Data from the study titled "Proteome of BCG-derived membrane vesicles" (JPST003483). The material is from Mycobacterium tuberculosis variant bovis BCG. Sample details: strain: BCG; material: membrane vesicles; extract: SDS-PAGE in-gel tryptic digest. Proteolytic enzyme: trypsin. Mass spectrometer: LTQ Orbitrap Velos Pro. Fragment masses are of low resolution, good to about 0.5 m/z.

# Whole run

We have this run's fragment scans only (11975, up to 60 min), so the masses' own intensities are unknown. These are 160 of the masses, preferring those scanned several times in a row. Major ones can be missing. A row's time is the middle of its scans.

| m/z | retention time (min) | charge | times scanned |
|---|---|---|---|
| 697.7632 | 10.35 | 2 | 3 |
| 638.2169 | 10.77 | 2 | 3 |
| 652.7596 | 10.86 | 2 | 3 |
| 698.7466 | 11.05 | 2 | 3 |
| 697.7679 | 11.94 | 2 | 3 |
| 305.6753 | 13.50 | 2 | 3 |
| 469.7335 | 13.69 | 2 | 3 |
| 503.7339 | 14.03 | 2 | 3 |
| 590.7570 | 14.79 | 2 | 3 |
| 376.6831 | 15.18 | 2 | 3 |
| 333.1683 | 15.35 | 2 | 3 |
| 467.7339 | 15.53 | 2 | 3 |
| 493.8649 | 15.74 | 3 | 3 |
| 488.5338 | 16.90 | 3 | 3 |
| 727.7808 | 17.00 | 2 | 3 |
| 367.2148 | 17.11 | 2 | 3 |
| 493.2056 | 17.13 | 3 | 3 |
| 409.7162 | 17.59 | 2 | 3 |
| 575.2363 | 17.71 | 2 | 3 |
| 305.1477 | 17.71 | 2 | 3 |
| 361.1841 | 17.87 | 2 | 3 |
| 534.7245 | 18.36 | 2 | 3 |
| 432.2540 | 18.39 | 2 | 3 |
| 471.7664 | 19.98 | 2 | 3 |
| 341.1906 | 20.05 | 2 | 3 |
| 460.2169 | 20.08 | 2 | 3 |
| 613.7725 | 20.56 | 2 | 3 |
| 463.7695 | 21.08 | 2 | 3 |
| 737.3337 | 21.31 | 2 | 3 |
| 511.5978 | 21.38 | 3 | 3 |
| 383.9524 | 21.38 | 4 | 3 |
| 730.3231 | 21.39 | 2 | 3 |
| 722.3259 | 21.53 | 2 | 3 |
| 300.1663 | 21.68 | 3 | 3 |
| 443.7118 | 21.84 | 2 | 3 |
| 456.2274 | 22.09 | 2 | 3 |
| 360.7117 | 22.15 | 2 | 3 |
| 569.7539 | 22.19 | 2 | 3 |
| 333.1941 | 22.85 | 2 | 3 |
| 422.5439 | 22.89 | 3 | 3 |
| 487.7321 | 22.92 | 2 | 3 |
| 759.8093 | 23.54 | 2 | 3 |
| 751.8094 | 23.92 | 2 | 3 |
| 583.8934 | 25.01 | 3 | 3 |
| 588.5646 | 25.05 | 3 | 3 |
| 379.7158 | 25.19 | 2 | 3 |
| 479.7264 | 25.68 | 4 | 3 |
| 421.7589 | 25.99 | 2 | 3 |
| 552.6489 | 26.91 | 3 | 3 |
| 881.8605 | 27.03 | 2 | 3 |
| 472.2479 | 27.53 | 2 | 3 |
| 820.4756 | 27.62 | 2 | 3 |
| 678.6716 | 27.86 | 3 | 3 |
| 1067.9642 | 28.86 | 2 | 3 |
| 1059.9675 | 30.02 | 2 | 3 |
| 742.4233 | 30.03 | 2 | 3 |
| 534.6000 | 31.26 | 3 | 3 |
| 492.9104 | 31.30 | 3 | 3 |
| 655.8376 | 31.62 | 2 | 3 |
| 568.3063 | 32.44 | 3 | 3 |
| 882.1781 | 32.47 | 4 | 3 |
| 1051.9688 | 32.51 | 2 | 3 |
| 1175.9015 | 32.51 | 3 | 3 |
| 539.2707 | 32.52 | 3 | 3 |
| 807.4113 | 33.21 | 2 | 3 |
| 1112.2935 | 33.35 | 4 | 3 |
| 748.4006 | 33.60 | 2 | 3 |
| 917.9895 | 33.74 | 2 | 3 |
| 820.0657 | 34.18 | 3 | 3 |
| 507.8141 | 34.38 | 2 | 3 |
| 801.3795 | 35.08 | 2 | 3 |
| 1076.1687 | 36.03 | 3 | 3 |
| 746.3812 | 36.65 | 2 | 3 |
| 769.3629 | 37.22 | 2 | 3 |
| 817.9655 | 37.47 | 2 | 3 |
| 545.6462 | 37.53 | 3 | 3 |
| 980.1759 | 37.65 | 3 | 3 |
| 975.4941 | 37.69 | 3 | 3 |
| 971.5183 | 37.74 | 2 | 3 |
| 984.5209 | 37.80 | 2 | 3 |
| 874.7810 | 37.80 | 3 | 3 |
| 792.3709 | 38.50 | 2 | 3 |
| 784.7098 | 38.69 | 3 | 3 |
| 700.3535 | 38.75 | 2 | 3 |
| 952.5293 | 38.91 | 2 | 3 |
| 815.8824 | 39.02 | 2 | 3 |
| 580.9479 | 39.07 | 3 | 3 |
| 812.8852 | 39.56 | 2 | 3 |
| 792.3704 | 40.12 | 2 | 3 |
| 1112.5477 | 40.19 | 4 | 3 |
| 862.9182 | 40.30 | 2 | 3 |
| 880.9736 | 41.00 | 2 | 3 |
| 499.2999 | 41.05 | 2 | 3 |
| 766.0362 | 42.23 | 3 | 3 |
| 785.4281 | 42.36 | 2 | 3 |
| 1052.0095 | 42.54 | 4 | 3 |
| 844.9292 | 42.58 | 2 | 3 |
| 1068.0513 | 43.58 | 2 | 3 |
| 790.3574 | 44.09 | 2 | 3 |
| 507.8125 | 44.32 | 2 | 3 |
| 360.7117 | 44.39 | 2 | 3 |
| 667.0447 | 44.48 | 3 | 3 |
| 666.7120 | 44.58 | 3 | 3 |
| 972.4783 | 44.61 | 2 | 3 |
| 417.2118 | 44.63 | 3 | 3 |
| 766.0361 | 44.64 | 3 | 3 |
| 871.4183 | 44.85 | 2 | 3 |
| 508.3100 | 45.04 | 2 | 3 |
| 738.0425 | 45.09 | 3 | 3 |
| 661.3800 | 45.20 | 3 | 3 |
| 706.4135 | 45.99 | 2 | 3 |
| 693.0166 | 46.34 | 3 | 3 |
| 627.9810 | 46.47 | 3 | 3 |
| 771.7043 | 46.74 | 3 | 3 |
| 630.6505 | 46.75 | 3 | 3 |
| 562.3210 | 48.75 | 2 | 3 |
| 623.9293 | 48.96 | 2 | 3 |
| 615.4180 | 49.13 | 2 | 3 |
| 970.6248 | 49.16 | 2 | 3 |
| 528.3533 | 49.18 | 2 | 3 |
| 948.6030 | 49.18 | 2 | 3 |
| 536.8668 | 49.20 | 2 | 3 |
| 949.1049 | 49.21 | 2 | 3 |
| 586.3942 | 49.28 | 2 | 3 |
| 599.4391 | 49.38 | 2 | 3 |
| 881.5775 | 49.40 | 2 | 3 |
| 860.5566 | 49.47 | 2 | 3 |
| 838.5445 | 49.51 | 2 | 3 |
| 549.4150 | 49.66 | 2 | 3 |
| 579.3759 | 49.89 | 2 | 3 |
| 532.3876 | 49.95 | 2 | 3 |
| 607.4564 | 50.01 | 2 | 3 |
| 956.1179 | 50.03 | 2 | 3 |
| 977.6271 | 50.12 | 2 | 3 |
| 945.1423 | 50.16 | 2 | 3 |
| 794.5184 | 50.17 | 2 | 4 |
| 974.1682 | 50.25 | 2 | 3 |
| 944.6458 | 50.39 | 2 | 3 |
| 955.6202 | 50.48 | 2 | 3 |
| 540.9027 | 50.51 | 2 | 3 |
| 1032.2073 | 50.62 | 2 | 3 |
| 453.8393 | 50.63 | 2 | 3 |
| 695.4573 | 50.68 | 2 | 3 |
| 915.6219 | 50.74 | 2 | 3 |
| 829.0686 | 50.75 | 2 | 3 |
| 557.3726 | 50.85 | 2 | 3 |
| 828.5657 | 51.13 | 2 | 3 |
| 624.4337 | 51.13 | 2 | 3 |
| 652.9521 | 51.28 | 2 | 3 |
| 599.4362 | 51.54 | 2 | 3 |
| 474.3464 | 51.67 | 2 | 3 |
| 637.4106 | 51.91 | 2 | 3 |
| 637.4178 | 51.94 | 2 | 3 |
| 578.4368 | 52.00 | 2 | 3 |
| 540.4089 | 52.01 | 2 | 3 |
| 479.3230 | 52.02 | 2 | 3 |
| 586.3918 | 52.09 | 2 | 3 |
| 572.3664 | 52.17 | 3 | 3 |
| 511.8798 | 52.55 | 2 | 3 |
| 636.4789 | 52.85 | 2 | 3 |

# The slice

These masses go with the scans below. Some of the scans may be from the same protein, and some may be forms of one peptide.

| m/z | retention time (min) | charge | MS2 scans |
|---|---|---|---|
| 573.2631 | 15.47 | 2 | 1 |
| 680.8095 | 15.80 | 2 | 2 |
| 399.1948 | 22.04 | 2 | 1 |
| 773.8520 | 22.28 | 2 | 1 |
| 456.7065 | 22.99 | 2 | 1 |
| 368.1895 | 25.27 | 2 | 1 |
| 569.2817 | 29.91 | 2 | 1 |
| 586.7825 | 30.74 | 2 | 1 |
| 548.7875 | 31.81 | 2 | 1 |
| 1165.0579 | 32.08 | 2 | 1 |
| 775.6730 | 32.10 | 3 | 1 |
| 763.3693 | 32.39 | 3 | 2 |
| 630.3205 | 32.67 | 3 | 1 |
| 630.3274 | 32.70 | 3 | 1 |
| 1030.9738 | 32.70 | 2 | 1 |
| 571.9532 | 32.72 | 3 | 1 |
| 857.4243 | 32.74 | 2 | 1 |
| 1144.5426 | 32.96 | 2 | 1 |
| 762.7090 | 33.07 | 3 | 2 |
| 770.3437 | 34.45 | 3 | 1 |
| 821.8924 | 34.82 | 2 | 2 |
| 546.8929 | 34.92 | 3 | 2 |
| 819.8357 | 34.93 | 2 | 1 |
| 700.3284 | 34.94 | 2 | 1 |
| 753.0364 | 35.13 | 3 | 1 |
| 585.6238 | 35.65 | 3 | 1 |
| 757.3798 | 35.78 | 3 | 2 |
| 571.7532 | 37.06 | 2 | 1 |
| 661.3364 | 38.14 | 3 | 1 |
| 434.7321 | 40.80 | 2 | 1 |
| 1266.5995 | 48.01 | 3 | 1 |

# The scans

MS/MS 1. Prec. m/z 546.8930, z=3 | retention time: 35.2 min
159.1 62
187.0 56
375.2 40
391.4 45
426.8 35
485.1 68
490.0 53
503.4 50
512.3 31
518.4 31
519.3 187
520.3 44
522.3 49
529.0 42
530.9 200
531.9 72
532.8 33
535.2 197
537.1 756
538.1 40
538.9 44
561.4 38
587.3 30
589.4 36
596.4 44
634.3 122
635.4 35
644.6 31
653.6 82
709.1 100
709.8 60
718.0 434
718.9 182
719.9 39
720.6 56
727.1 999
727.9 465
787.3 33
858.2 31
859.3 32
Top candidate: SVFDDGLAFDGSSIR with an iron(III) ion in place of three protons (+52.911 Da); the site is not settled
Reliability: 90%
Could also be: none close
From: Glutamine synthetase (glnA1, P9WN39)
Peak assignments: 159.1 -> a2, 187.0 -> b2, 375.2 -> y3, 391.4 -> y7++, 426.8 -> y8++, 519.3 -> y5, 520.3 -> y5 isotope, 589.4 -> b11++, 634.3 -> y6, 635.4 -> y6 isotope, 653.6 -> y12++, 718.0 -> y13-H2O++, 727.1 -> y13++, 787.3 -> b7, 858.2 -> b8

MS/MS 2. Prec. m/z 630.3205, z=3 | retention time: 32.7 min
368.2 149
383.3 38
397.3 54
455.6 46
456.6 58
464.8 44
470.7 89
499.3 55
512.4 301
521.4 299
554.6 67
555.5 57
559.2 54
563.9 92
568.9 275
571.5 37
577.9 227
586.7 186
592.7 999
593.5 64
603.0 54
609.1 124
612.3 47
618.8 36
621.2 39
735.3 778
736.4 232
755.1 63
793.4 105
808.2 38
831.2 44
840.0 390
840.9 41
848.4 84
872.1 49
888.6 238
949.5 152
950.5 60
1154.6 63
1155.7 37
Top candidate: LPGIM[Oxidation]QHFTIPASAFDK
Reliability: 90%
Could also be: none close
From: Glutamine synthetase (glnA1, P9WN39)
Peak assignments: 368.2 -> y7++, 397.3 -> b7++, 470.7 -> b8++, 512.4 -> b9-H2O++, 521.4 -> b9++, 568.9 -> b10-H2O++, 577.9 -> b10++, 592.7 -> y16+++, 621.2 -> y6-NH3, 735.3 -> y7, 736.4 -> y7 isotope, 755.1 -> y13++, 793.4 -> b7, 840.0 -> y15++, 848.4 -> y8, 872.1 -> b16++, 888.6 -> y16++, 949.5 -> y9, 950.5 -> y9 isotope, 1154.6 -> b10, 1155.7 -> b10 isotope

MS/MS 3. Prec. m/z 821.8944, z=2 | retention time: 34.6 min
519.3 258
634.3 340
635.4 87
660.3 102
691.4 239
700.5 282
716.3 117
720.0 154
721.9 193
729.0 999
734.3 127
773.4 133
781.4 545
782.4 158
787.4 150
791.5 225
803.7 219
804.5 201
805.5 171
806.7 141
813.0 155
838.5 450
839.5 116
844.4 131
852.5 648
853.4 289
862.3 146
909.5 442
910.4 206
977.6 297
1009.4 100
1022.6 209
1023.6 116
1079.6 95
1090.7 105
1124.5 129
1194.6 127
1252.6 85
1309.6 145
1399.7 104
Top candidate: [Carbamidomethyl]-SVFDDGLAFDGSSIR
Reliability: 30%
Could also be: SVFDD[Carbamidomethyl]GLAFDGSSIR (confidence 25%); SVFDDGLAFD[Carbamidomethyl]GSSIR (confidence 10%)
These differ only in where the modification sits.
From: Glutamine synthetase (glnA1, P9WN39), if the peptide is right
Peak assignments (best match): 519.3 -> y5, 634.3 -> y6, 635.4 -> y6 isotope, 660.3 -> b6-H2O, 700.5 -> y13++, 773.4 -> b7-H2O, 781.4 -> y7, 782.4 -> y7 isotope, 791.5 -> b7, 813.0 -> parent-H2O++, 844.4 -> b8-H2O, 852.5 -> y8, 853.4 -> y8 isotope, 862.3 -> b8, 1009.4 -> b9, 1022.6 -> y10, 1023.6 -> y10 isotope, 1124.5 -> b10, 1252.6 -> y12, 1399.7 -> y13

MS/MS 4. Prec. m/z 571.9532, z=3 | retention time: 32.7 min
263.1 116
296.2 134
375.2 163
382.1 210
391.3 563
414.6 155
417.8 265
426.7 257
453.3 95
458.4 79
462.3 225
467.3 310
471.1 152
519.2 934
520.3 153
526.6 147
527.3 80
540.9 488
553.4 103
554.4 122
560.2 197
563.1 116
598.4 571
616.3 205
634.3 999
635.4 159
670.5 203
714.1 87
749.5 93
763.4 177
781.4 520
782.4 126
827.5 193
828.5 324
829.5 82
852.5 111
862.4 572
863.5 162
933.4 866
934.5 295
Relative to scan 1, the neutral mass is about 75.18 Da heavier. Recurring here: that scan's y3, y5, y6, y7++ and y8++. Moved by the same mass: that scan's b7 to 862.4 (b8 here), b8 to 933.4 (b9 here).
Top candidate: KSVFDDGLAFDGSSIR
Reliability: 99%
Could also be: none close
From: Glutamine synthetase (glnA1, P9WN39)
Peak assignments: 375.2 -> y3, 391.3 -> y7++, 417.8 -> y8-H2O++, 426.7 -> y8++, 458.4 -> b9-H2O++, 462.3 -> y4 or b4, 467.3 -> b9++, 519.2 -> y5, 520.3 -> y5 isotope, 540.9 -> b10++, 598.4 -> b11++, 616.3 -> y6-H2O, 634.3 -> y6, 635.4 -> y6 isotope, 670.5 -> b13++, 714.1 -> b14++, 763.4 -> y7-H2O, 781.4 -> y7, 782.4 -> y7 isotope, 852.5 -> y8, 862.4 -> b8, 863.5 -> b8 isotope, 933.4 -> b9, 934.5 -> b9 isotope

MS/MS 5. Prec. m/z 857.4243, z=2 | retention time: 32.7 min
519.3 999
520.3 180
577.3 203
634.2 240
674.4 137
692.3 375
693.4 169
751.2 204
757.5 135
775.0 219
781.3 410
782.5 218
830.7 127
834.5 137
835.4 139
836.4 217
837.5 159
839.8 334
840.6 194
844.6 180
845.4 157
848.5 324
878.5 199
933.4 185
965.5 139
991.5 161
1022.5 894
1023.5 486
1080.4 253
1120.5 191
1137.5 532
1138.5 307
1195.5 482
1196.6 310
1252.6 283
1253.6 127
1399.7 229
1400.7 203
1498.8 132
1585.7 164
Same neutral mass as scan 4, at another charge and at about the same time. Shared peaks include scan 4's b9, y5, y6 and y7.
Top candidate: KSVFDDGLAFDGSSIR
Reliability: 99%
Could also be: none close
From: Glutamine synthetase (glnA1, P9WN39)
Peak assignments: 519.3 -> y5, 520.3 -> y5 isotope, 577.3 -> b5, 634.2 -> y6, 692.3 -> b6, 693.4 -> b6 isotope, 781.3 -> y7, 782.5 -> y7 isotope, 834.5 -> y8-H2O or a8, 835.4 -> y8-NH3, 848.5 -> parent-H2O++, 933.4 -> b9, 965.5 -> y9, 1022.5 -> y10, 1023.5 -> y10 isotope, 1080.4 -> b10, 1120.5 -> y11-NH3, 1137.5 -> y11, 1138.5 -> y11 isotope, 1195.5 -> b11, 1196.6 -> b11 isotope, 1252.6 -> y12 or b12, 1399.7 -> y13, 1400.7 -> y13 isotope, 1498.8 -> y14, 1585.7 -> y15

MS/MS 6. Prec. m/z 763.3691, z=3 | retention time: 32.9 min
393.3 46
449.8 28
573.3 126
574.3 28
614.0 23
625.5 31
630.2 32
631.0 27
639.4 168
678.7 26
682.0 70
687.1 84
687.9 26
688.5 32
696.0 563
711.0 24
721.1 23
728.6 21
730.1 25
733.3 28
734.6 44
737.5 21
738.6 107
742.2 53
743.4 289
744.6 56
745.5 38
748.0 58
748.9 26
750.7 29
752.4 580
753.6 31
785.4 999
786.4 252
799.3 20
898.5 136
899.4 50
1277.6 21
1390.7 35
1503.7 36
Top candidate: GFQSIHESDM[Dioxidation]LLLPDPETAR
Reliability: 35%
Could also be: none close
From: Glutamine synthetase (glnA1, P9WN39), if the peptide is right
Peak assignments: 393.3 -> y7++, 449.8 -> y8++, 573.3 -> y5, 574.3 -> y5 isotope, 639.4 -> b11++, 687.1 -> b12-H2O++, 696.0 -> b12++, 738.6 -> y19-H2O+++, 743.4 -> b13-H2O++, 752.4 -> b13++, 785.4 -> y7, 786.4 -> y7 isotope, 799.3 -> b7, 898.5 -> y8, 899.4 -> y8 isotope, 1277.6 -> b11, 1390.7 -> b12, 1503.7 -> b13

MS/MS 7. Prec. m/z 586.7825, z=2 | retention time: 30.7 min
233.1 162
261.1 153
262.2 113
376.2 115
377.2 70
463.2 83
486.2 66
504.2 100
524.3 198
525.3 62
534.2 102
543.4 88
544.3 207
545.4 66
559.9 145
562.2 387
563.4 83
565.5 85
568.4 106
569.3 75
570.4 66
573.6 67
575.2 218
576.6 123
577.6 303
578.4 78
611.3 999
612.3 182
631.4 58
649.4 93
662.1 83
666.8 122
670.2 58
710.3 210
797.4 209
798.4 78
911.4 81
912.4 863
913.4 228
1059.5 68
Top candidate: IFDSVSFDSR
Reliability: 99%
Could also be: none close
From: Glutamine synthetase (glnA1, P9WN39)
Peak assignments: 233.1 -> a2, 261.1 -> b2, 262.2 -> y2, 376.2 -> b3, 377.2 -> y3, 463.2 -> b4, 524.3 -> y4, 525.3 -> y4 isotope, 544.3 -> b5-H2O, 545.4 -> b5-H2O isotope, 562.2 -> b5, 563.4 -> b5 isotope, 577.6 -> parent-H2O++, 611.3 -> y5, 612.3 -> y5 isotope, 631.4 -> b6-H2O, 649.4 -> b6, 710.3 -> y6, 797.4 -> y7, 798.4 -> y7 isotope, 911.4 -> b8, 912.4 -> y8, 913.4 -> y8 isotope, 1059.5 -> y9

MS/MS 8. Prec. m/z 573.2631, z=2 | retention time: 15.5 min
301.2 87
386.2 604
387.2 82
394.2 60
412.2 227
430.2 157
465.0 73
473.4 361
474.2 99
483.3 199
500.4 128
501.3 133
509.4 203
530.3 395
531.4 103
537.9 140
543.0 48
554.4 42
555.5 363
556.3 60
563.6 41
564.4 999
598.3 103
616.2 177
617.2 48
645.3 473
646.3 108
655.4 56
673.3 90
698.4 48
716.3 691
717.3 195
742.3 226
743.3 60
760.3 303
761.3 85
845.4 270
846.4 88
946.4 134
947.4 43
Top candidate: GAATEADGSPNR
Reliability: 99%
Could also be: none close
From: Glutamine synthetase (glnA1, P9WN39)
Peak assignments: 301.2 -> b4, 386.2 -> y3, 387.2 -> y3 isotope, 412.2 -> b5-H2O, 430.2 -> b5, 473.4 -> y4 or y9++, 483.3 -> b6-H2O, 500.4 -> y10-H2O++, 501.3 -> b6, 509.4 -> y10++, 530.3 -> y5, 531.4 -> y5 isotope, 564.4 -> parent-H2O++, 598.3 -> b7-H2O, 616.2 -> b7, 617.2 -> b7 isotope, 645.3 -> y6, 646.3 -> y6 isotope, 655.4 -> b8-H2O, 673.3 -> b8, 698.4 -> y7-H2O, 716.3 -> y7, 717.3 -> y7 isotope, 742.3 -> b9-H2O, 760.3 -> b9, 761.3 -> b9 isotope, 845.4 -> y8, 846.4 -> y8 isotope, 946.4 -> y9, 947.4 -> y9 isotope

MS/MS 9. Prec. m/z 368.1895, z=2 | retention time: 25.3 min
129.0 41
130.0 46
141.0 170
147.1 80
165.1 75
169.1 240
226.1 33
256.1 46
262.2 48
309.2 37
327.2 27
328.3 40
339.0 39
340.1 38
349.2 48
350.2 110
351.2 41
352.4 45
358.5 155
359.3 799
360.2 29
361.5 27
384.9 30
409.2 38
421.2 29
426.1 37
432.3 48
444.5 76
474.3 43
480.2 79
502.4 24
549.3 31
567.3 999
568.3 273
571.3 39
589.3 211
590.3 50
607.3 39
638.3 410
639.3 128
Top candidate: PASAFDK
Reliability: 99%
Could also be: none close
From: Glutamine synthetase (glnA1, P9WN39)
Peak assignments: 130.0 -> y1-NH3, 141.0 -> a2, 147.1 -> y1, 169.1 -> b2, 256.1 -> b3, 262.2 -> y2, 309.2 -> b4-H2O, 327.2 -> b4, 359.3 -> parent-H2O++, 409.2 -> y3, 474.3 -> b5, 480.2 -> y4, 549.3 -> y5-H2O, 567.3 -> y5, 568.3 -> y5 isotope, 571.3 -> b6-H2O, 589.3 -> b6, 590.3 -> b6 isotope, 638.3 -> y6, 639.3 -> y6 isotope

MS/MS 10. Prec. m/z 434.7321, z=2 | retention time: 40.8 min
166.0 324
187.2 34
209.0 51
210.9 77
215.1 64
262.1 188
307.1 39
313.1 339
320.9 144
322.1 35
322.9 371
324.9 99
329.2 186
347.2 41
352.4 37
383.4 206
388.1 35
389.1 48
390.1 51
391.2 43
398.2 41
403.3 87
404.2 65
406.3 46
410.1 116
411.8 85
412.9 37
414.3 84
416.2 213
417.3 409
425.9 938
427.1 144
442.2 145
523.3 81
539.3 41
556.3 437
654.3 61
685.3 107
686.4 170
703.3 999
Top candidate: TLNINFF
Reliability: 98%
Could also be: none close
From: Glutamine synthetase (glnA1, P9WN39)
Peak assignments: 166.0 -> y1, 187.2 -> a2, 215.1 -> b2, 313.1 -> y2, 329.2 -> b3, 410.1 -> y3-NH3, 425.9 -> parent-H2O++, 427.1 -> y3, 442.2 -> b4, 523.3 -> y4-NH3, 539.3 -> b5-NH3, 556.3 -> b5, 654.3 -> y5, 685.3 -> b6-H2O, 703.3 -> b6

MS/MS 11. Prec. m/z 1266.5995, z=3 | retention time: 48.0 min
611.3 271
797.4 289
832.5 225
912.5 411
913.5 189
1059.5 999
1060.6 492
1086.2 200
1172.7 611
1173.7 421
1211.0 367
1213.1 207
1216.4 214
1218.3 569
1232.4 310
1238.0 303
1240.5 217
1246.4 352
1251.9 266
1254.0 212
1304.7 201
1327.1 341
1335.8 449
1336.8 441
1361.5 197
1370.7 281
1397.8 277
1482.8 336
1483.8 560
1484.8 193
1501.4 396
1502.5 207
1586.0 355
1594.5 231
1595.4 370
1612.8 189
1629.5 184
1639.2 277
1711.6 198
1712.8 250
Relative to scan 7, the neutral mass is about 2625.23 Da heavier. Shared peaks include scan 7's y5, y7, y8 and y9.
Top candidate: KAENYLISTGIADTAYFGAEAEFYIFDSVSFDSR
Reliability: 90%
Could also be: none close
From: Glutamine synthetase (glnA1, P9WN39)
Peak assignments: 611.3 -> y5, 797.4 -> y7, 832.5 -> b7, 912.5 -> y8, 913.5 -> y8 isotope, 1059.5 -> y9, 1060.6 -> y9 isotope, 1172.7 -> y10, 1173.7 -> y10 isotope, 1232.4 -> b23++, 1304.7 -> y23++ or b24-H2O++, 1335.8 -> y11, 1336.8 -> y11 isotope, 1361.5 -> y24++ or b25-H2O++, 1482.8 -> y12, 1483.8 -> y27++, 1501.4 -> b27++, 1594.5 -> b29++, 1711.6 -> b31++

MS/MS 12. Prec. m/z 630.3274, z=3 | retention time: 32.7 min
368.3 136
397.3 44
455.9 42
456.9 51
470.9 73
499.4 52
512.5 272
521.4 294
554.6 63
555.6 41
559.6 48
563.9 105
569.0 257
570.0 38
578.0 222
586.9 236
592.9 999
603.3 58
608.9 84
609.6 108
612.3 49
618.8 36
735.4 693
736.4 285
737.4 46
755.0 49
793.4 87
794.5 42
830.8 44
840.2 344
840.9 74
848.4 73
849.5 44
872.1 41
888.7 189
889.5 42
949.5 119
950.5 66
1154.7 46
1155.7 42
Same precursor as scan 2 and at about the same time. The peaks in common include scan 2's y7, y7++, y8, y9, y13++, y15++, y16++ and y16+++.
Top candidate: LPGIM[Oxidation]QHFTIPASAFDK
Reliability: 99%
Could also be: none close
From: Glutamine synthetase (glnA1, P9WN39)
Peak assignments: 368.3 -> y7++, 397.3 -> b7++, 470.9 -> b8++, 512.5 -> b9-H2O++, 521.4 -> b9++, 569.0 -> b10-H2O++, 578.0 -> b10++, 592.9 -> y16+++, 735.4 -> y7, 736.4 -> y7 isotope, 755.0 -> y13++, 793.4 -> b7, 794.5 -> b7 isotope, 840.2 -> y15++, 848.4 -> y8, 849.5 -> y8 isotope, 872.1 -> b16++, 888.7 -> y16++, 949.5 -> y9, 950.5 -> y9 isotope, 1154.7 -> b10, 1155.7 -> b10 isotope

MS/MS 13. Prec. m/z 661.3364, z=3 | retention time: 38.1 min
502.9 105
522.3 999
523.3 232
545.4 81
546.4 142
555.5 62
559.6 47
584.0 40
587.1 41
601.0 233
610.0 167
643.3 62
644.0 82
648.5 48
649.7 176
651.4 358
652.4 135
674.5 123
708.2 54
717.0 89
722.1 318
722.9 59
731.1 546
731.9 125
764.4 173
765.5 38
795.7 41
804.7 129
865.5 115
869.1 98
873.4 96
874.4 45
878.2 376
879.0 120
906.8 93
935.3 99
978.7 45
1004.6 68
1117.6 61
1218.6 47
Top candidate: INFFVHDPFTLEPYSR
Reliability: 99%
Could also be: none close
From: Glutamine synthetase (glnA1, P9WN39)
Peak assignments: 522.3 -> y4 or b4, 546.4 -> y9-H2O++, 555.5 -> y9++, 559.6 -> b9++, 601.0 -> b10-H2O++, 610.0 -> b10++, 651.4 -> y5, 652.4 -> y5 isotope, 722.1 -> b12-H2O++ or y12-H2O++, 731.1 -> y12++ or b12++, 764.4 -> y6, 765.5 -> y6 isotope, 795.7 -> y13-H2O++, 804.7 -> y13++, 865.5 -> y7, 869.1 -> y14-H2O++, 873.4 -> b7, 874.4 -> b7 isotope, 878.2 -> y14++, 935.3 -> y15++, 1117.6 -> b9, 1218.6 -> b10

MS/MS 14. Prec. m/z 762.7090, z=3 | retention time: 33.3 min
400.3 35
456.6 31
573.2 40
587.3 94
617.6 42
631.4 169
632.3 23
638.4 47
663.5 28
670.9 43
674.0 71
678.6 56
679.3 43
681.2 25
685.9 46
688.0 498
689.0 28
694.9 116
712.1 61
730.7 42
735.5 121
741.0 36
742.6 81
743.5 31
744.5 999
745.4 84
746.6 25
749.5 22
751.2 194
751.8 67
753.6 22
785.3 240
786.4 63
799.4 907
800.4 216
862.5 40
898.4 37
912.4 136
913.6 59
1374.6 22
Top candidate: unknown

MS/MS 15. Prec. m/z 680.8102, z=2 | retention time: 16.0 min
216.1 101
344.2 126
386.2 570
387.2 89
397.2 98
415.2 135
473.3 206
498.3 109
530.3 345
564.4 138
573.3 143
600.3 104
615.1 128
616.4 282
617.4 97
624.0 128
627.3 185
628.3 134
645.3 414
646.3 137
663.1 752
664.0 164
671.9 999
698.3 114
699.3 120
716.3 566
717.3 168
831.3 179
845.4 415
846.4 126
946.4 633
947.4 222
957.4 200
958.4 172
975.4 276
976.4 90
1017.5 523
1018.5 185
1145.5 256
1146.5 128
Compared with scan 8, this peptide measures about 215.09 Da heavier. Recurring here: scan 8's y3, y5, y7, y8 and y9. Shifted by that mass: scan 8's b7 to 831.3 (b9 here), b9 to 975.4 (b11 here).
Top candidate: NTGAATEADGSPNR
Reliability: 99%
Could also be: none close
From: Glutamine synthetase (glnA1, P9WN39)
Peak assignments: 216.1 -> b2, 344.2 -> b4, 386.2 -> y3, 397.2 -> b5-H2O, 415.2 -> b5, 473.3 -> y4, 498.3 -> b6-H2O, 530.3 -> y5, 564.4 -> y12-H2O++, 573.3 -> y12++, 624.0 -> y13++, 627.3 -> y6-H2O or b7-H2O, 645.3 -> y6 or b7, 671.9 -> parent-H2O++, 698.3 -> b8-H2O or y7-H2O, 699.3 -> b8-NH3 or y7-NH3, 716.3 -> y7, 717.3 -> y7 isotope, 831.3 -> b9, 845.4 -> y8, 846.4 -> y8 isotope, 946.4 -> y9, 947.4 -> y9 isotope, 957.4 -> b11-H2O, 975.4 -> b11, 976.4 -> b11 isotope, 1017.5 -> y10, 1018.5 -> y10 isotope, 1145.5 -> y12, 1146.5 -> y12 isotope

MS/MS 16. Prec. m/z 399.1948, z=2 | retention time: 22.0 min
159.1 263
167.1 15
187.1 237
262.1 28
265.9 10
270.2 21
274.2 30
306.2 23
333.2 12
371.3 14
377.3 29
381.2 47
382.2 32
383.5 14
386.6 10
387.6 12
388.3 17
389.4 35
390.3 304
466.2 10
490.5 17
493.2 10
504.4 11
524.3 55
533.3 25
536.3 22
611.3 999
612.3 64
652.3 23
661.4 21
Against scan 7, this peptide measures about 375.18 Da lighter. Shared peaks include scan 7's y2, y3, y4 and y5. Shifted by that mass: that scan's b5 to 187.1 (b2 here), b6 to 274.2 (b3 here), b8 to 536.3 (b5 here).
Top candidate: SVSFDSR
Reliability: 95%
Could also be: none close
From: Glutamine synthetase (glnA1, P9WN39)
Peak assignments: 159.1 -> a2, 187.1 -> b2, 262.1 -> y2, 274.2 -> b3, 306.2 -> y5++, 377.3 -> y3, 390.3 -> parent-H2O++, 524.3 -> y4, 536.3 -> b5, 611.3 -> y5, 612.3 -> y5 isotope

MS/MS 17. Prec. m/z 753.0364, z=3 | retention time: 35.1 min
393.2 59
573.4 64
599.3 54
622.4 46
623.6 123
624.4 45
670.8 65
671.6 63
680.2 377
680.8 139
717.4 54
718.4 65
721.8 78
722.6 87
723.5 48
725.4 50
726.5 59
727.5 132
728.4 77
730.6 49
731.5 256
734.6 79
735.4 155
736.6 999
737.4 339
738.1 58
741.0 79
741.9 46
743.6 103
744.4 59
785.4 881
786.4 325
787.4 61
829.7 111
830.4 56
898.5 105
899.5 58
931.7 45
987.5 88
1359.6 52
Top candidate: GFQSIHESDMLLLPDPETAR at M+1
Reliability: 45%
Could also be: GFQ[Deamidated]SIHESDMLLLPDPETAR (confidence 35%)
The 1 Da shift has two readings: isotope or deamidation.
From: Glutamine synthetase (glnA1, P9WN39), if the peptide is right
Peak assignments (best match): 393.2 -> y7++, 573.4 -> y5, 623.6 -> b11++, 680.2 -> b12++, 727.5 -> b13-H2O++, 736.6 -> b13++, 785.4 -> y7, 786.4 -> y7 isotope, 898.5 -> y8, 899.5 -> y8 isotope

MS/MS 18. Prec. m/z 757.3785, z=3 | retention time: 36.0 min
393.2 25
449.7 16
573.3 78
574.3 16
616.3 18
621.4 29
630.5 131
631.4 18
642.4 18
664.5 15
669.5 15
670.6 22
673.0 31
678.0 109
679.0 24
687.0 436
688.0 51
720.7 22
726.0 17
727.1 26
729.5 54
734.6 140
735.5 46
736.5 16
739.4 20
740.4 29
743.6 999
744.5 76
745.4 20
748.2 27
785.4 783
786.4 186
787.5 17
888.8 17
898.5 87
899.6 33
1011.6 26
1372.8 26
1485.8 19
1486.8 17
Top candidate: GFQSIHE[Methyl]SDMLLLPDPETAR
Reliability: 30%
Could also be: GFQSIHESD[Methyl]MLLLPDPETAR (confidence 5%)
These differ only in where the modification sits.
From: Glutamine synthetase (glnA1, P9WN39), if the peptide is right
Peak assignments (best match): 393.2 -> y7++, 573.3 -> y5, 574.3 -> y5 isotope, 621.4 -> b11-H2O++, 630.5 -> b11++, 678.0 -> b12-H2O++, 687.0 -> b12++, 729.5 -> y13++, 734.6 -> b13-H2O++, 743.6 -> b13++, 785.4 -> y7, 786.4 -> y7 isotope, 898.5 -> y8, 899.6 -> y8 isotope, 1011.6 -> y9, 1372.8 -> b12, 1485.8 -> b13, 1486.8 -> b13 isotope

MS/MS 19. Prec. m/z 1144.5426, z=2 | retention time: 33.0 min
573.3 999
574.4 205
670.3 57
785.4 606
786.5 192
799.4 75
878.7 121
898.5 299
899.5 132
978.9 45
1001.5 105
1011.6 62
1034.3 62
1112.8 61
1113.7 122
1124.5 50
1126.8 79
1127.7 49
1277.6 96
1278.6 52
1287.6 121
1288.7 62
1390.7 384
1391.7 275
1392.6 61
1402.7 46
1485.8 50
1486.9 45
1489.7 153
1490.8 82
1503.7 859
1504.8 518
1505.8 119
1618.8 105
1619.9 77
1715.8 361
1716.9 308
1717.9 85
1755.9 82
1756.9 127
Top candidate: GFQSIHESDM[Dioxidation]LLLPDPETAR
Reliability: 90%
Could also be: none close
From: Glutamine synthetase (glnA1, P9WN39)
Peak assignments: 573.3 -> y5, 574.4 -> y5 isotope, 785.4 -> y7, 786.5 -> y7 isotope, 799.4 -> b7, 878.7 -> y15++, 898.5 -> y8, 899.5 -> y8 isotope, 1001.5 -> b9, 1011.6 -> y9, 1124.5 -> y10, 1277.6 -> b11, 1278.6 -> b11 isotope, 1287.6 -> y11, 1288.7 -> y11 isotope, 1390.7 -> b12, 1391.7 -> b12 isotope, 1402.7 -> y12, 1485.8 -> b13-H2O, 1486.9 -> b13-H2O isotope, 1489.7 -> y13, 1490.8 -> y13 isotope, 1503.7 -> b13, 1504.8 -> b13 isotope, 1618.8 -> y14, 1619.9 -> y14 isotope, 1715.8 -> b15, 1716.9 -> b15 isotope, 1755.9 -> y15

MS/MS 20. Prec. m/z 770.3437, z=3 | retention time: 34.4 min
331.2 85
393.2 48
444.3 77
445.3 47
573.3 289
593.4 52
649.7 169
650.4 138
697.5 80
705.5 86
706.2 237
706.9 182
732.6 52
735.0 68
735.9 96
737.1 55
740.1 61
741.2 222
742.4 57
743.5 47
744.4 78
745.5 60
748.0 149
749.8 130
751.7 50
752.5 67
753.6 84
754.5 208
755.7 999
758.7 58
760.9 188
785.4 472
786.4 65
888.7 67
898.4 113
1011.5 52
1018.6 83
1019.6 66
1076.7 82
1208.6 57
Top candidate: GFQSIHESDMLLLPDPETAR plus an iron(III) ion in place of three protons (+52.911 Da), site not determined
Reliability: 40%
Could also be: none close
From: Glutamine synthetase (glnA1, P9WN39), if the peptide is right
Peak assignments: 393.2 -> y7++, 573.3 -> y5, 593.4 -> b10++, 649.7 -> b11++, 697.5 -> b12-H2O++, 706.2 -> b12++, 751.7 -> y19+++, 755.7 -> y13++, 785.4 -> y7, 786.4 -> y7 isotope, 898.4 -> y8, 1011.5 -> y9

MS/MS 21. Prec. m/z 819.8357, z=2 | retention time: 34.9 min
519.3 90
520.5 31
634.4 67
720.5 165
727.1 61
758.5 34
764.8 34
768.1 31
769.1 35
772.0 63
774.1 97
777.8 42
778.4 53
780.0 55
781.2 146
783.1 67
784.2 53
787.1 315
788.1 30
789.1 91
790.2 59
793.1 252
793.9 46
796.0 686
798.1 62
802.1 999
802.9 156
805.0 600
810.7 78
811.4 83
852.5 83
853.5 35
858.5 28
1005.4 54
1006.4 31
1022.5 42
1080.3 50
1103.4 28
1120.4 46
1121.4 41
Top candidate: SVFDDGLAFDGSSIR, carrying an iron(III) ion in place of three protons (+52.911 Da) at an undetermined site
Reliability: 40%
Could also be: none close
From: Glutamine synthetase (glnA1, P9WN39), if the peptide is right
Peak assignments: 519.3 -> y5, 520.5 -> y5 isotope, 634.4 -> y6, 787.1 -> b7, 788.1 -> b7 isotope, 852.5 -> y8, 853.5 -> y8 isotope, 1005.4 -> b9, 1006.4 -> b9 isotope, 1022.5 -> y10, 1120.4 -> b10, 1121.4 -> b10 isotope

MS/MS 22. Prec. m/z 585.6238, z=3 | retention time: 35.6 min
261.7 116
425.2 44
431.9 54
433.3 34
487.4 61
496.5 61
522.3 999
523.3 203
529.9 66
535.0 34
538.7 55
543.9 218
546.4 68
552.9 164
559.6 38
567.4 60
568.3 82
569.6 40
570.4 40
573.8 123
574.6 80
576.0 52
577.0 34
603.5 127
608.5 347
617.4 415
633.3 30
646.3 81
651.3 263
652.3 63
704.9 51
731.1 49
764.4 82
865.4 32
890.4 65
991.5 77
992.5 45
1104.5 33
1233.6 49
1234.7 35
Against scan 13, this peptide measures about 227.14 Da lighter. The peaks in common include that scan's y5, y6 and y7. Moved by the same mass, divided by the ion's charge: scan 13's b7 to 646.3 (b5 here), b9 to 890.4 (b7 here), b10 to 991.5 (b8 here), b10++ to 496.5 (b8++ here).
Top candidate: FFVHDPFTLEPYSR
Reliability: 99%
Could also be: none close
From: Glutamine synthetase (glnA1, P9WN39)
Peak assignments: 261.7 -> y4++, 425.2 -> y3, 433.3 -> y7++, 496.5 -> b8++, 522.3 -> y4, 523.3 -> y4 isotope, 543.9 -> b9-H2O++, 546.4 -> y9-H2O++, 552.9 -> b9++, 608.5 -> b10-H2O++, 617.4 -> b10++, 633.3 -> y5-H2O, 646.3 -> b5, 651.3 -> y5, 652.3 -> y5 isotope, 731.1 -> y12++, 764.4 -> y6, 865.4 -> y7, 890.4 -> b7, 991.5 -> b8, 992.5 -> b8 isotope, 1104.5 -> b9, 1233.6 -> b10, 1234.7 -> b10 isotope

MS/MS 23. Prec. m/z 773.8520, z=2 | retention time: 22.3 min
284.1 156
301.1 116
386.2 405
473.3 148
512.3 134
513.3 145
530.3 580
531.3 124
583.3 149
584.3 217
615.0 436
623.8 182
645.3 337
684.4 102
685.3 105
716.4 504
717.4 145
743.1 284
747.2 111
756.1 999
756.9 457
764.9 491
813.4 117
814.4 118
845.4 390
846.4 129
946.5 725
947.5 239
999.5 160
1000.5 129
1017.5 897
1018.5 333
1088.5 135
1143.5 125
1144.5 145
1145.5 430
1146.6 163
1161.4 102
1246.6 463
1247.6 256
Compared with scan 15, this peptide measures about 186.08 Da heavier. The peaks in common include scan 15's y4, y5, y7, y8, y9, y10, y12 and y13++. Moved by the same mass: scan 15's b11 to 1161.4 (b12 here).
Top candidate: WNTGAATEADGSPNR
Reliability: 99%
Could also be: none close
From: Glutamine synthetase (glnA1, P9WN39)
Peak assignments: 284.1 -> b2-NH3, 301.1 -> b2, 386.2 -> y3, 473.3 -> y4, 512.3 -> b5-H2O or y5-H2O, 513.3 -> b5-NH3 or y5-NH3, 530.3 -> y5, 531.3 -> y5 isotope, 583.3 -> b6-H2O, 584.3 -> b6-NH3, 623.8 -> y13++, 645.3 -> y6, 684.4 -> b7-H2O, 685.3 -> b7-NH3, 716.4 -> y7, 717.4 -> y7 isotope, 764.9 -> parent-H2O++, 813.4 -> b8-H2O, 814.4 -> b8-NH3, 845.4 -> y8, 846.4 -> y8 isotope, 946.5 -> y9, 947.5 -> y9 isotope, 999.5 -> b10-H2O or y10-H2O, 1017.5 -> y10, 1018.5 -> y10 isotope, 1088.5 -> y11, 1143.5 -> b12-H2O, 1144.5 -> b12-NH3, 1145.5 -> y12, 1146.6 -> y12 isotope, 1161.4 -> b12, 1246.6 -> y13, 1247.6 -> y13 isotope

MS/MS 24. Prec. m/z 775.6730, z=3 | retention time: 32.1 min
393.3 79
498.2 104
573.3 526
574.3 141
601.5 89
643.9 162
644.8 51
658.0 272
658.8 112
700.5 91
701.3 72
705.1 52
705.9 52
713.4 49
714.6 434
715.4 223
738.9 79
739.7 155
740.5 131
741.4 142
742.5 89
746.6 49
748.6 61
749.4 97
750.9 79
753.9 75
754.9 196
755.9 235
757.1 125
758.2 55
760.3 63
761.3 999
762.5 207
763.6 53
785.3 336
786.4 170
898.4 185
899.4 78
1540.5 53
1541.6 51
Top candidate: GFQSIHESDM[Oxidation]LLLPDPETAR with an iron(III) ion in place of three protons (+52.911 Da) (unlocalised)
Reliability: 40%
Could also be: none close
From: Glutamine synthetase (glnA1, P9WN39), if the peptide is right
Peak assignments: 393.3 -> y7++, 573.3 -> y5, 574.3 -> y5 isotope, 601.5 -> b10++, 658.0 -> b11++, 714.6 -> b12++, 785.3 -> y7, 786.4 -> y7 isotope, 898.4 -> y8, 899.4 -> y8 isotope, 1540.5 -> b13, 1541.6 -> b13 isotope

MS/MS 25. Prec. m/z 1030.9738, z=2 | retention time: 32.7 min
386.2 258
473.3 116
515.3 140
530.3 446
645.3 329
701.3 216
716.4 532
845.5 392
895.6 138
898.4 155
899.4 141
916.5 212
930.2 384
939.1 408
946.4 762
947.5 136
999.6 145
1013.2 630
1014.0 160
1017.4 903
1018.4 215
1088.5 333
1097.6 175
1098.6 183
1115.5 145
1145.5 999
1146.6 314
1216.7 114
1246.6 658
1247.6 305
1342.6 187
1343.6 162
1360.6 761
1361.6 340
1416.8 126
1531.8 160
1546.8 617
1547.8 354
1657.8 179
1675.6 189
Compared with scan 23, this peptide measures about 514.24 Da heavier. Recurring here: that scan's y6, y7, y8, y9, y10, y11, y12 and y13. Moved by the same mass: scan 23's b12 to 1675.6 (b17 here).
Top candidate: AISGWWNTGAATEADGSPNR
Reliability: 99%
Could also be: none close
From: Glutamine synthetase (glnA1, P9WN39)
Peak assignments: 386.2 -> y3, 473.3 -> y4, 515.3 -> b5, 530.3 -> y5, 645.3 -> y6, 701.3 -> b6, 716.4 -> y7, 845.5 -> y8, 895.6 -> y17++, 898.4 -> b8-H2O, 916.5 -> b8, 939.1 -> y18++, 946.4 -> y9, 947.5 -> y9 isotope, 1017.4 -> y10, 1018.4 -> y10 isotope, 1088.5 -> y11, 1097.6 -> b11-H2O, 1098.6 -> b11-NH3, 1115.5 -> b11, 1145.5 -> y12, 1146.6 -> y12 isotope, 1216.7 -> b12, 1246.6 -> y13, 1247.6 -> y13 isotope, 1342.6 -> y14-H2O, 1360.6 -> y14, 1361.6 -> y14 isotope, 1416.8 -> b14, 1531.8 -> b15, 1546.8 -> y15, 1547.8 -> y15 isotope, 1657.8 -> b17-H2O, 1675.6 -> b17

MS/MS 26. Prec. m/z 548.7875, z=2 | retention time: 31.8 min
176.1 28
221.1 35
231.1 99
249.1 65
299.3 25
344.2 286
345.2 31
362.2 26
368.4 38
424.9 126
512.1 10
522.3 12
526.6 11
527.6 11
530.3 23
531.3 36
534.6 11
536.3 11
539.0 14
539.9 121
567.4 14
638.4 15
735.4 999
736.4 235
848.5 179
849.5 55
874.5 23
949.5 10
Against scan 2, the neutral mass is about 792.38 Da lighter. Recurring here: that scan's y7, y7++ and y8. Shifted by that mass: scan 2's b10 to 362.2 (b3 here).
Top candidate: FTIPASAFDK
Reliability: 99%
Could also be: none close
From: Glutamine synthetase (glnA1, P9WN39)
Peak assignments: 221.1 -> a2, 231.1 -> b2-H2O, 249.1 -> b2, 344.2 -> b3-H2O, 362.2 -> b3, 368.4 -> y7++, 424.9 -> y8++, 530.3 -> b5, 539.9 -> parent-H2O++, 735.4 -> y7, 736.4 -> y7 isotope, 848.5 -> y8, 849.5 -> y8 isotope

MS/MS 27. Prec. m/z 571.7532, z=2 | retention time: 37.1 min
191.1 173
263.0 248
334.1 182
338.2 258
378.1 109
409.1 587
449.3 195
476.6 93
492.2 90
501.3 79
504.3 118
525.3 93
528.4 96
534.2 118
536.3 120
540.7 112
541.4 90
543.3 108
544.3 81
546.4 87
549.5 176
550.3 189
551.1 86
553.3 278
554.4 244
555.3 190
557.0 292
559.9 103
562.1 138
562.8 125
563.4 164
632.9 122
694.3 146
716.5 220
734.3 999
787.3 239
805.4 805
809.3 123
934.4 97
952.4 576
Top candidate: SVFDDGLAFDG
Reliability: 99%
Could also be: none close
From: Glutamine synthetase (glnA1, P9WN39)
Peak assignments: 191.1 -> y2, 334.1 -> b3, 338.2 -> y3, 409.1 -> y4, 449.3 -> b4, 504.3 -> y5-H2O, 562.8 -> parent-H2O++, 694.3 -> y7, 734.3 -> b7, 787.3 -> b8-H2O, 805.4 -> b8, 809.3 -> y8, 934.4 -> b9-H2O, 952.4 -> b9

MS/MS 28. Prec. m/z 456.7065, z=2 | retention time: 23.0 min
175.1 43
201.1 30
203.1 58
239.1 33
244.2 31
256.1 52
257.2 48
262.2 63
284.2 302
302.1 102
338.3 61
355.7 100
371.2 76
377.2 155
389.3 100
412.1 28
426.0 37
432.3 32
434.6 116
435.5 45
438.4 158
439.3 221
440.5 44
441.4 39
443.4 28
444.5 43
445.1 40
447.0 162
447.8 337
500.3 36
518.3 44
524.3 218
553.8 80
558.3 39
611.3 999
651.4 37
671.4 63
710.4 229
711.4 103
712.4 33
Against scan 16, the neutral mass is about 115.02 Da heavier. Recurring here: that scan's y2, y3, y4 and y5. Moved by the same mass: scan 16's b2 to 302.1 (b3 here), b3 to 389.3 (b4 here), b5 to 651.4 (b6 here).
Top candidate: DSVSFDSR
Reliability: 99%
Could also be: none close
From: Glutamine synthetase (glnA1, P9WN39)
Peak assignments: 203.1 -> b2, 244.2 -> y2-H2O, 262.2 -> y2, 284.2 -> b3-H2O, 302.1 -> b3, 355.7 -> y6++, 371.2 -> b4-H2O, 377.2 -> y3, 389.3 -> b4, 447.8 -> parent-H2O++, 518.3 -> b5-H2O, 524.3 -> y4, 611.3 -> y5, 651.4 -> b6, 710.4 -> y6, 711.4 -> y6 isotope

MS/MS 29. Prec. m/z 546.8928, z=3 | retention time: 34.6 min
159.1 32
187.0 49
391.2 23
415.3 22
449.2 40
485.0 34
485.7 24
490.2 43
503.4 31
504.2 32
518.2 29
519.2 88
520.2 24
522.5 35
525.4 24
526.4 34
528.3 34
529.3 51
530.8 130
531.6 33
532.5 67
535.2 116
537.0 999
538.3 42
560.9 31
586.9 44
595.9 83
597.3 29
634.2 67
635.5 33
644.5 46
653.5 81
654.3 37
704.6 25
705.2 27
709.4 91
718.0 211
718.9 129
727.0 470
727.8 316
Top candidate: SVFDDGLAFDGSSIR plus an iron(III) ion in place of three protons (+52.911 Da), site not determined
Reliability: 40%
Could also be: none close
From: Glutamine synthetase (glnA1, P9WN39), if the peptide is right
Peak assignments: 159.1 -> a2, 187.0 -> b2, 391.2 -> y7++, 449.2 -> b4, 519.2 -> y5, 520.2 -> y5 isotope, 595.9 -> y11++, 634.2 -> y6, 653.5 -> y12++, 718.0 -> y13-H2O++, 727.0 -> y13++

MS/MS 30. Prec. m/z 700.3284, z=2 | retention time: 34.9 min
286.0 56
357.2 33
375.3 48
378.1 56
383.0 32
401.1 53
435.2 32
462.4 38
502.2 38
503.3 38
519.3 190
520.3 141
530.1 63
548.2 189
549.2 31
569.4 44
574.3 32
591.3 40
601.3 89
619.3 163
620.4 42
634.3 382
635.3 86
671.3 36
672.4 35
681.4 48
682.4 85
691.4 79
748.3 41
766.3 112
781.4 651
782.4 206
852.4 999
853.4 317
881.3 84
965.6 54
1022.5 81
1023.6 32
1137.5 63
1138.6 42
Compared with scan 5, this peptide measures about 314.19 Da lighter. The peaks in common include that scan's y5, y6, y7, y9, y10 and y11. Shifted by that mass: scan 5's b6 to 378.1 (b3 here), b9 to 619.3 (b6 here), b10 to 766.3 (b7 here), b11 to 881.3 (b8 here).
Top candidate: FDDGLAFDGSSIR
Reliability: 99%
Could also be: none close
From: Glutamine synthetase (glnA1, P9WN39)
Peak assignments: 357.2 -> y3-H2O, 375.3 -> y3, 378.1 -> b3, 435.2 -> b4, 462.4 -> y4, 502.2 -> y5-NH3, 519.3 -> y5, 530.1 -> b5-H2O, 548.2 -> b5, 549.2 -> b5 isotope, 569.4 -> y11++, 591.3 -> a6, 601.3 -> b6-H2O, 619.3 -> b6, 620.4 -> b6 isotope, 634.3 -> y6, 635.3 -> y6 isotope, 691.4 -> parent-H2O++, 748.3 -> b7-H2O, 766.3 -> b7, 781.4 -> y7, 782.4 -> y7 isotope, 852.4 -> y8, 853.4 -> y8 isotope, 881.3 -> b8, 965.6 -> y9, 1022.5 -> y10, 1023.6 -> y10 isotope, 1137.5 -> y11, 1138.6 -> y11 isotope

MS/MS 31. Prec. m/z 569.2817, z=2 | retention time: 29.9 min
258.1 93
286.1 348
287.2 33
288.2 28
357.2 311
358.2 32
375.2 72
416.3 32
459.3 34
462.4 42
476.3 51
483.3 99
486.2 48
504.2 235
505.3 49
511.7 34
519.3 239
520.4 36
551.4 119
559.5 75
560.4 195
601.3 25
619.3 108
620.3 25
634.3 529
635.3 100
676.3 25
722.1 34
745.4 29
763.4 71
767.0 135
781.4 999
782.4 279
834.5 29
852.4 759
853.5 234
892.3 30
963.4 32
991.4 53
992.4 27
Relative to scan 30, the neutral mass is about 262.09 Da lighter. Shared peaks include scan 30's y3, y4, y5, y6, y7 and y8. Moved by the same mass: scan 30's b5 to 286.1 (b3 here), b6 to 357.2 (b4 here), b7 to 504.2 (b5 here), b8 to 619.3 (b6 here).
Top candidate: DGLAFDGSSIR
Reliability: 99%
Could also be: none close
From: Glutamine synthetase (glnA1, P9WN39)
Peak assignments: 258.1 -> a3, 286.1 -> b3, 357.2 -> b4, 375.2 -> y3, 462.4 -> y4, 476.3 -> a5, 483.3 -> y9++, 486.2 -> b5-H2O, 504.2 -> b5, 505.3 -> b5 isotope, 519.3 -> y5, 520.4 -> y5 isotope, 560.4 -> parent-H2O++, 601.3 -> b6-H2O, 619.3 -> b6, 620.3 -> b6 isotope, 634.3 -> y6, 635.3 -> y6 isotope, 676.3 -> b7, 745.4 -> b8-H2O, 781.4 -> y7, 782.4 -> y7 isotope, 834.5 -> y8-H2O, 852.4 -> y8, 853.5 -> y8 isotope, 963.4 -> b10

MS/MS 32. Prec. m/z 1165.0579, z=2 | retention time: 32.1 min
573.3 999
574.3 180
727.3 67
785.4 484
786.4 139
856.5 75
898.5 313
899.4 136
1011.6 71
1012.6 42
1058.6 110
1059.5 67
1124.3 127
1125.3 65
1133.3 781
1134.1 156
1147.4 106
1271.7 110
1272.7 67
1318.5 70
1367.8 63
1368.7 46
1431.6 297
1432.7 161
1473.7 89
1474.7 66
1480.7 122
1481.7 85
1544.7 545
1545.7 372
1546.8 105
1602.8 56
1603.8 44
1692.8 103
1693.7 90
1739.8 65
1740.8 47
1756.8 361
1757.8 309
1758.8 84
Top candidate: [Carbamidomethyl]-GFQSIHESDM[Oxidation]LLLPDPETAR
Reliability: 30%
Could also be: GFQSIH[Carbamidomethyl]ESDM[Oxidation]LLLPDPETAR (confidence 5%)
These differ only in where the modification sits.
From: Glutamine synthetase (glnA1, P9WN39), if the peptide is right
Peak assignments (best match): 573.3 -> y5, 574.3 -> y5 isotope, 727.3 -> b6, 785.4 -> y7, 786.4 -> y7 isotope, 856.5 -> b7, 898.5 -> y8, 899.4 -> y8 isotope, 1011.6 -> y9, 1012.6 -> y9 isotope, 1058.6 -> b9, 1059.5 -> b9 isotope, 1271.7 -> y11, 1272.7 -> y11 isotope, 1318.5 -> b11, 1431.6 -> b12, 1432.7 -> b12 isotope, 1473.7 -> y13, 1474.7 -> y13 isotope, 1544.7 -> b13, 1545.7 -> b13 isotope, 1602.8 -> y14, 1603.8 -> y14 isotope, 1756.8 -> b15, 1757.8 -> b15 isotope

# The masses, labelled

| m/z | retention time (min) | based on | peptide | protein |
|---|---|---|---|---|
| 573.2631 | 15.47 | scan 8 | GAATEADGSPNR | glnA1 |
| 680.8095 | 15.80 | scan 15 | NTGAATEADGSPNR | glnA1 |
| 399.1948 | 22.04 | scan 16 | SVSFDSR | glnA1 |
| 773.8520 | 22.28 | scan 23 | WNTGAATEADGSPNR | glnA1 |
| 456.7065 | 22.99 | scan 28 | DSVSFDSR | glnA1 |
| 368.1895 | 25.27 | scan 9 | PASAFDK | glnA1 |
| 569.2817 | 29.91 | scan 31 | DGLAFDGSSIR | glnA1 |
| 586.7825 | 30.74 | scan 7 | IFDSVSFDSR | glnA1 |
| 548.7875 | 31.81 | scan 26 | FTIPASAFDK | glnA1 |
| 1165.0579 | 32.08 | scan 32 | [Carbamidomethyl]-GFQSIHESDM[Oxidation]LLLPDPETAR (only a guess) | glnA1, if the peptide is right |
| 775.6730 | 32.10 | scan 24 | GFQSIHESDM[Oxidation]LLLPDPETAR with an iron(III) ion in place of three protons (+52.911 Da); the site is not settled (only a guess) | glnA1, if the peptide is right |
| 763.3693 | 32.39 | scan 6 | GFQSIHESDM[Dioxidation]LLLPDPETAR (only a guess) | glnA1, if the peptide is right |
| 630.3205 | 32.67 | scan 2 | LPGIM[Oxidation]QHFTIPASAFDK | glnA1 |
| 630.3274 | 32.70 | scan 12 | LPGIM[Oxidation]QHFTIPASAFDK | glnA1 |
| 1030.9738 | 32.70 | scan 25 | AISGWWNTGAATEADGSPNR | glnA1 |
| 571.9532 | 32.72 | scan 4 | KSVFDDGLAFDGSSIR | glnA1 |
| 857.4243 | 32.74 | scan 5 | KSVFDDGLAFDGSSIR | glnA1 |
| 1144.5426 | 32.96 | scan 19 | GFQSIHESDM[Dioxidation]LLLPDPETAR | glnA1 |
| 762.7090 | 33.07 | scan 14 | unlabelled | - |
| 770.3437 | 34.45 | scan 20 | GFQSIHESDMLLLPDPETAR and an iron(III) ion in place of three protons (+52.911 Da), position not fixed by the fragments (only a guess) | glnA1, if the peptide is right |
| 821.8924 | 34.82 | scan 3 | [Carbamidomethyl]-SVFDDGLAFDGSSIR (only a guess) | glnA1, if the peptide is right |
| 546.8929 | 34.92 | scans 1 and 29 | SVFDDGLAFDGSSIR with an iron(III) ion in place of three protons (+52.911 Da); the site is not settled | glnA1 |
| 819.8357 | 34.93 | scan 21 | SVFDDGLAFDGSSIR with an iron(III) ion in place of three protons (+52.911 Da); the site is not settled (only a guess) | glnA1, if the peptide is right |
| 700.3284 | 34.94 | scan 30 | FDDGLAFDGSSIR | glnA1 |
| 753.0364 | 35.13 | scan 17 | GFQSIHESDMLLLPDPETAR at M+1 (only a guess) | glnA1, if the peptide is right |
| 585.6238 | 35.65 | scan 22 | FFVHDPFTLEPYSR | glnA1 |
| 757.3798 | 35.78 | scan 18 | GFQSIHE[Methyl]SDMLLLPDPETAR (only a guess) | glnA1, if the peptide is right |
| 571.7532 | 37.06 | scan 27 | SVFDDGLAFDG | glnA1 |
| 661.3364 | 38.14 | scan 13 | INFFVHDPFTLEPYSR | glnA1 |
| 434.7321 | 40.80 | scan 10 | TLNINFF | glnA1 |
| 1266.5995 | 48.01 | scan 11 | KAENYLISTGIADTAYFGAEAEFYIFDSVSFDSR | glnA1 |

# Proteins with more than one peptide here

- Scans 1, 2, 4, 5, 7, 8, 9, 10, 11, 12, 13, 15, 16, 19, 22, 23, 25, 26, 27, 28, 30 and 31: 20 peptides of Glutamine synthetase (glnA1, P9WN39). These scans cover residues 28-79, 88-106, 114-147 and 157-176 of its 478 residues. Scans 3, 6, 17, 18, 20, 21, 24, 29 and 32 may belong here too.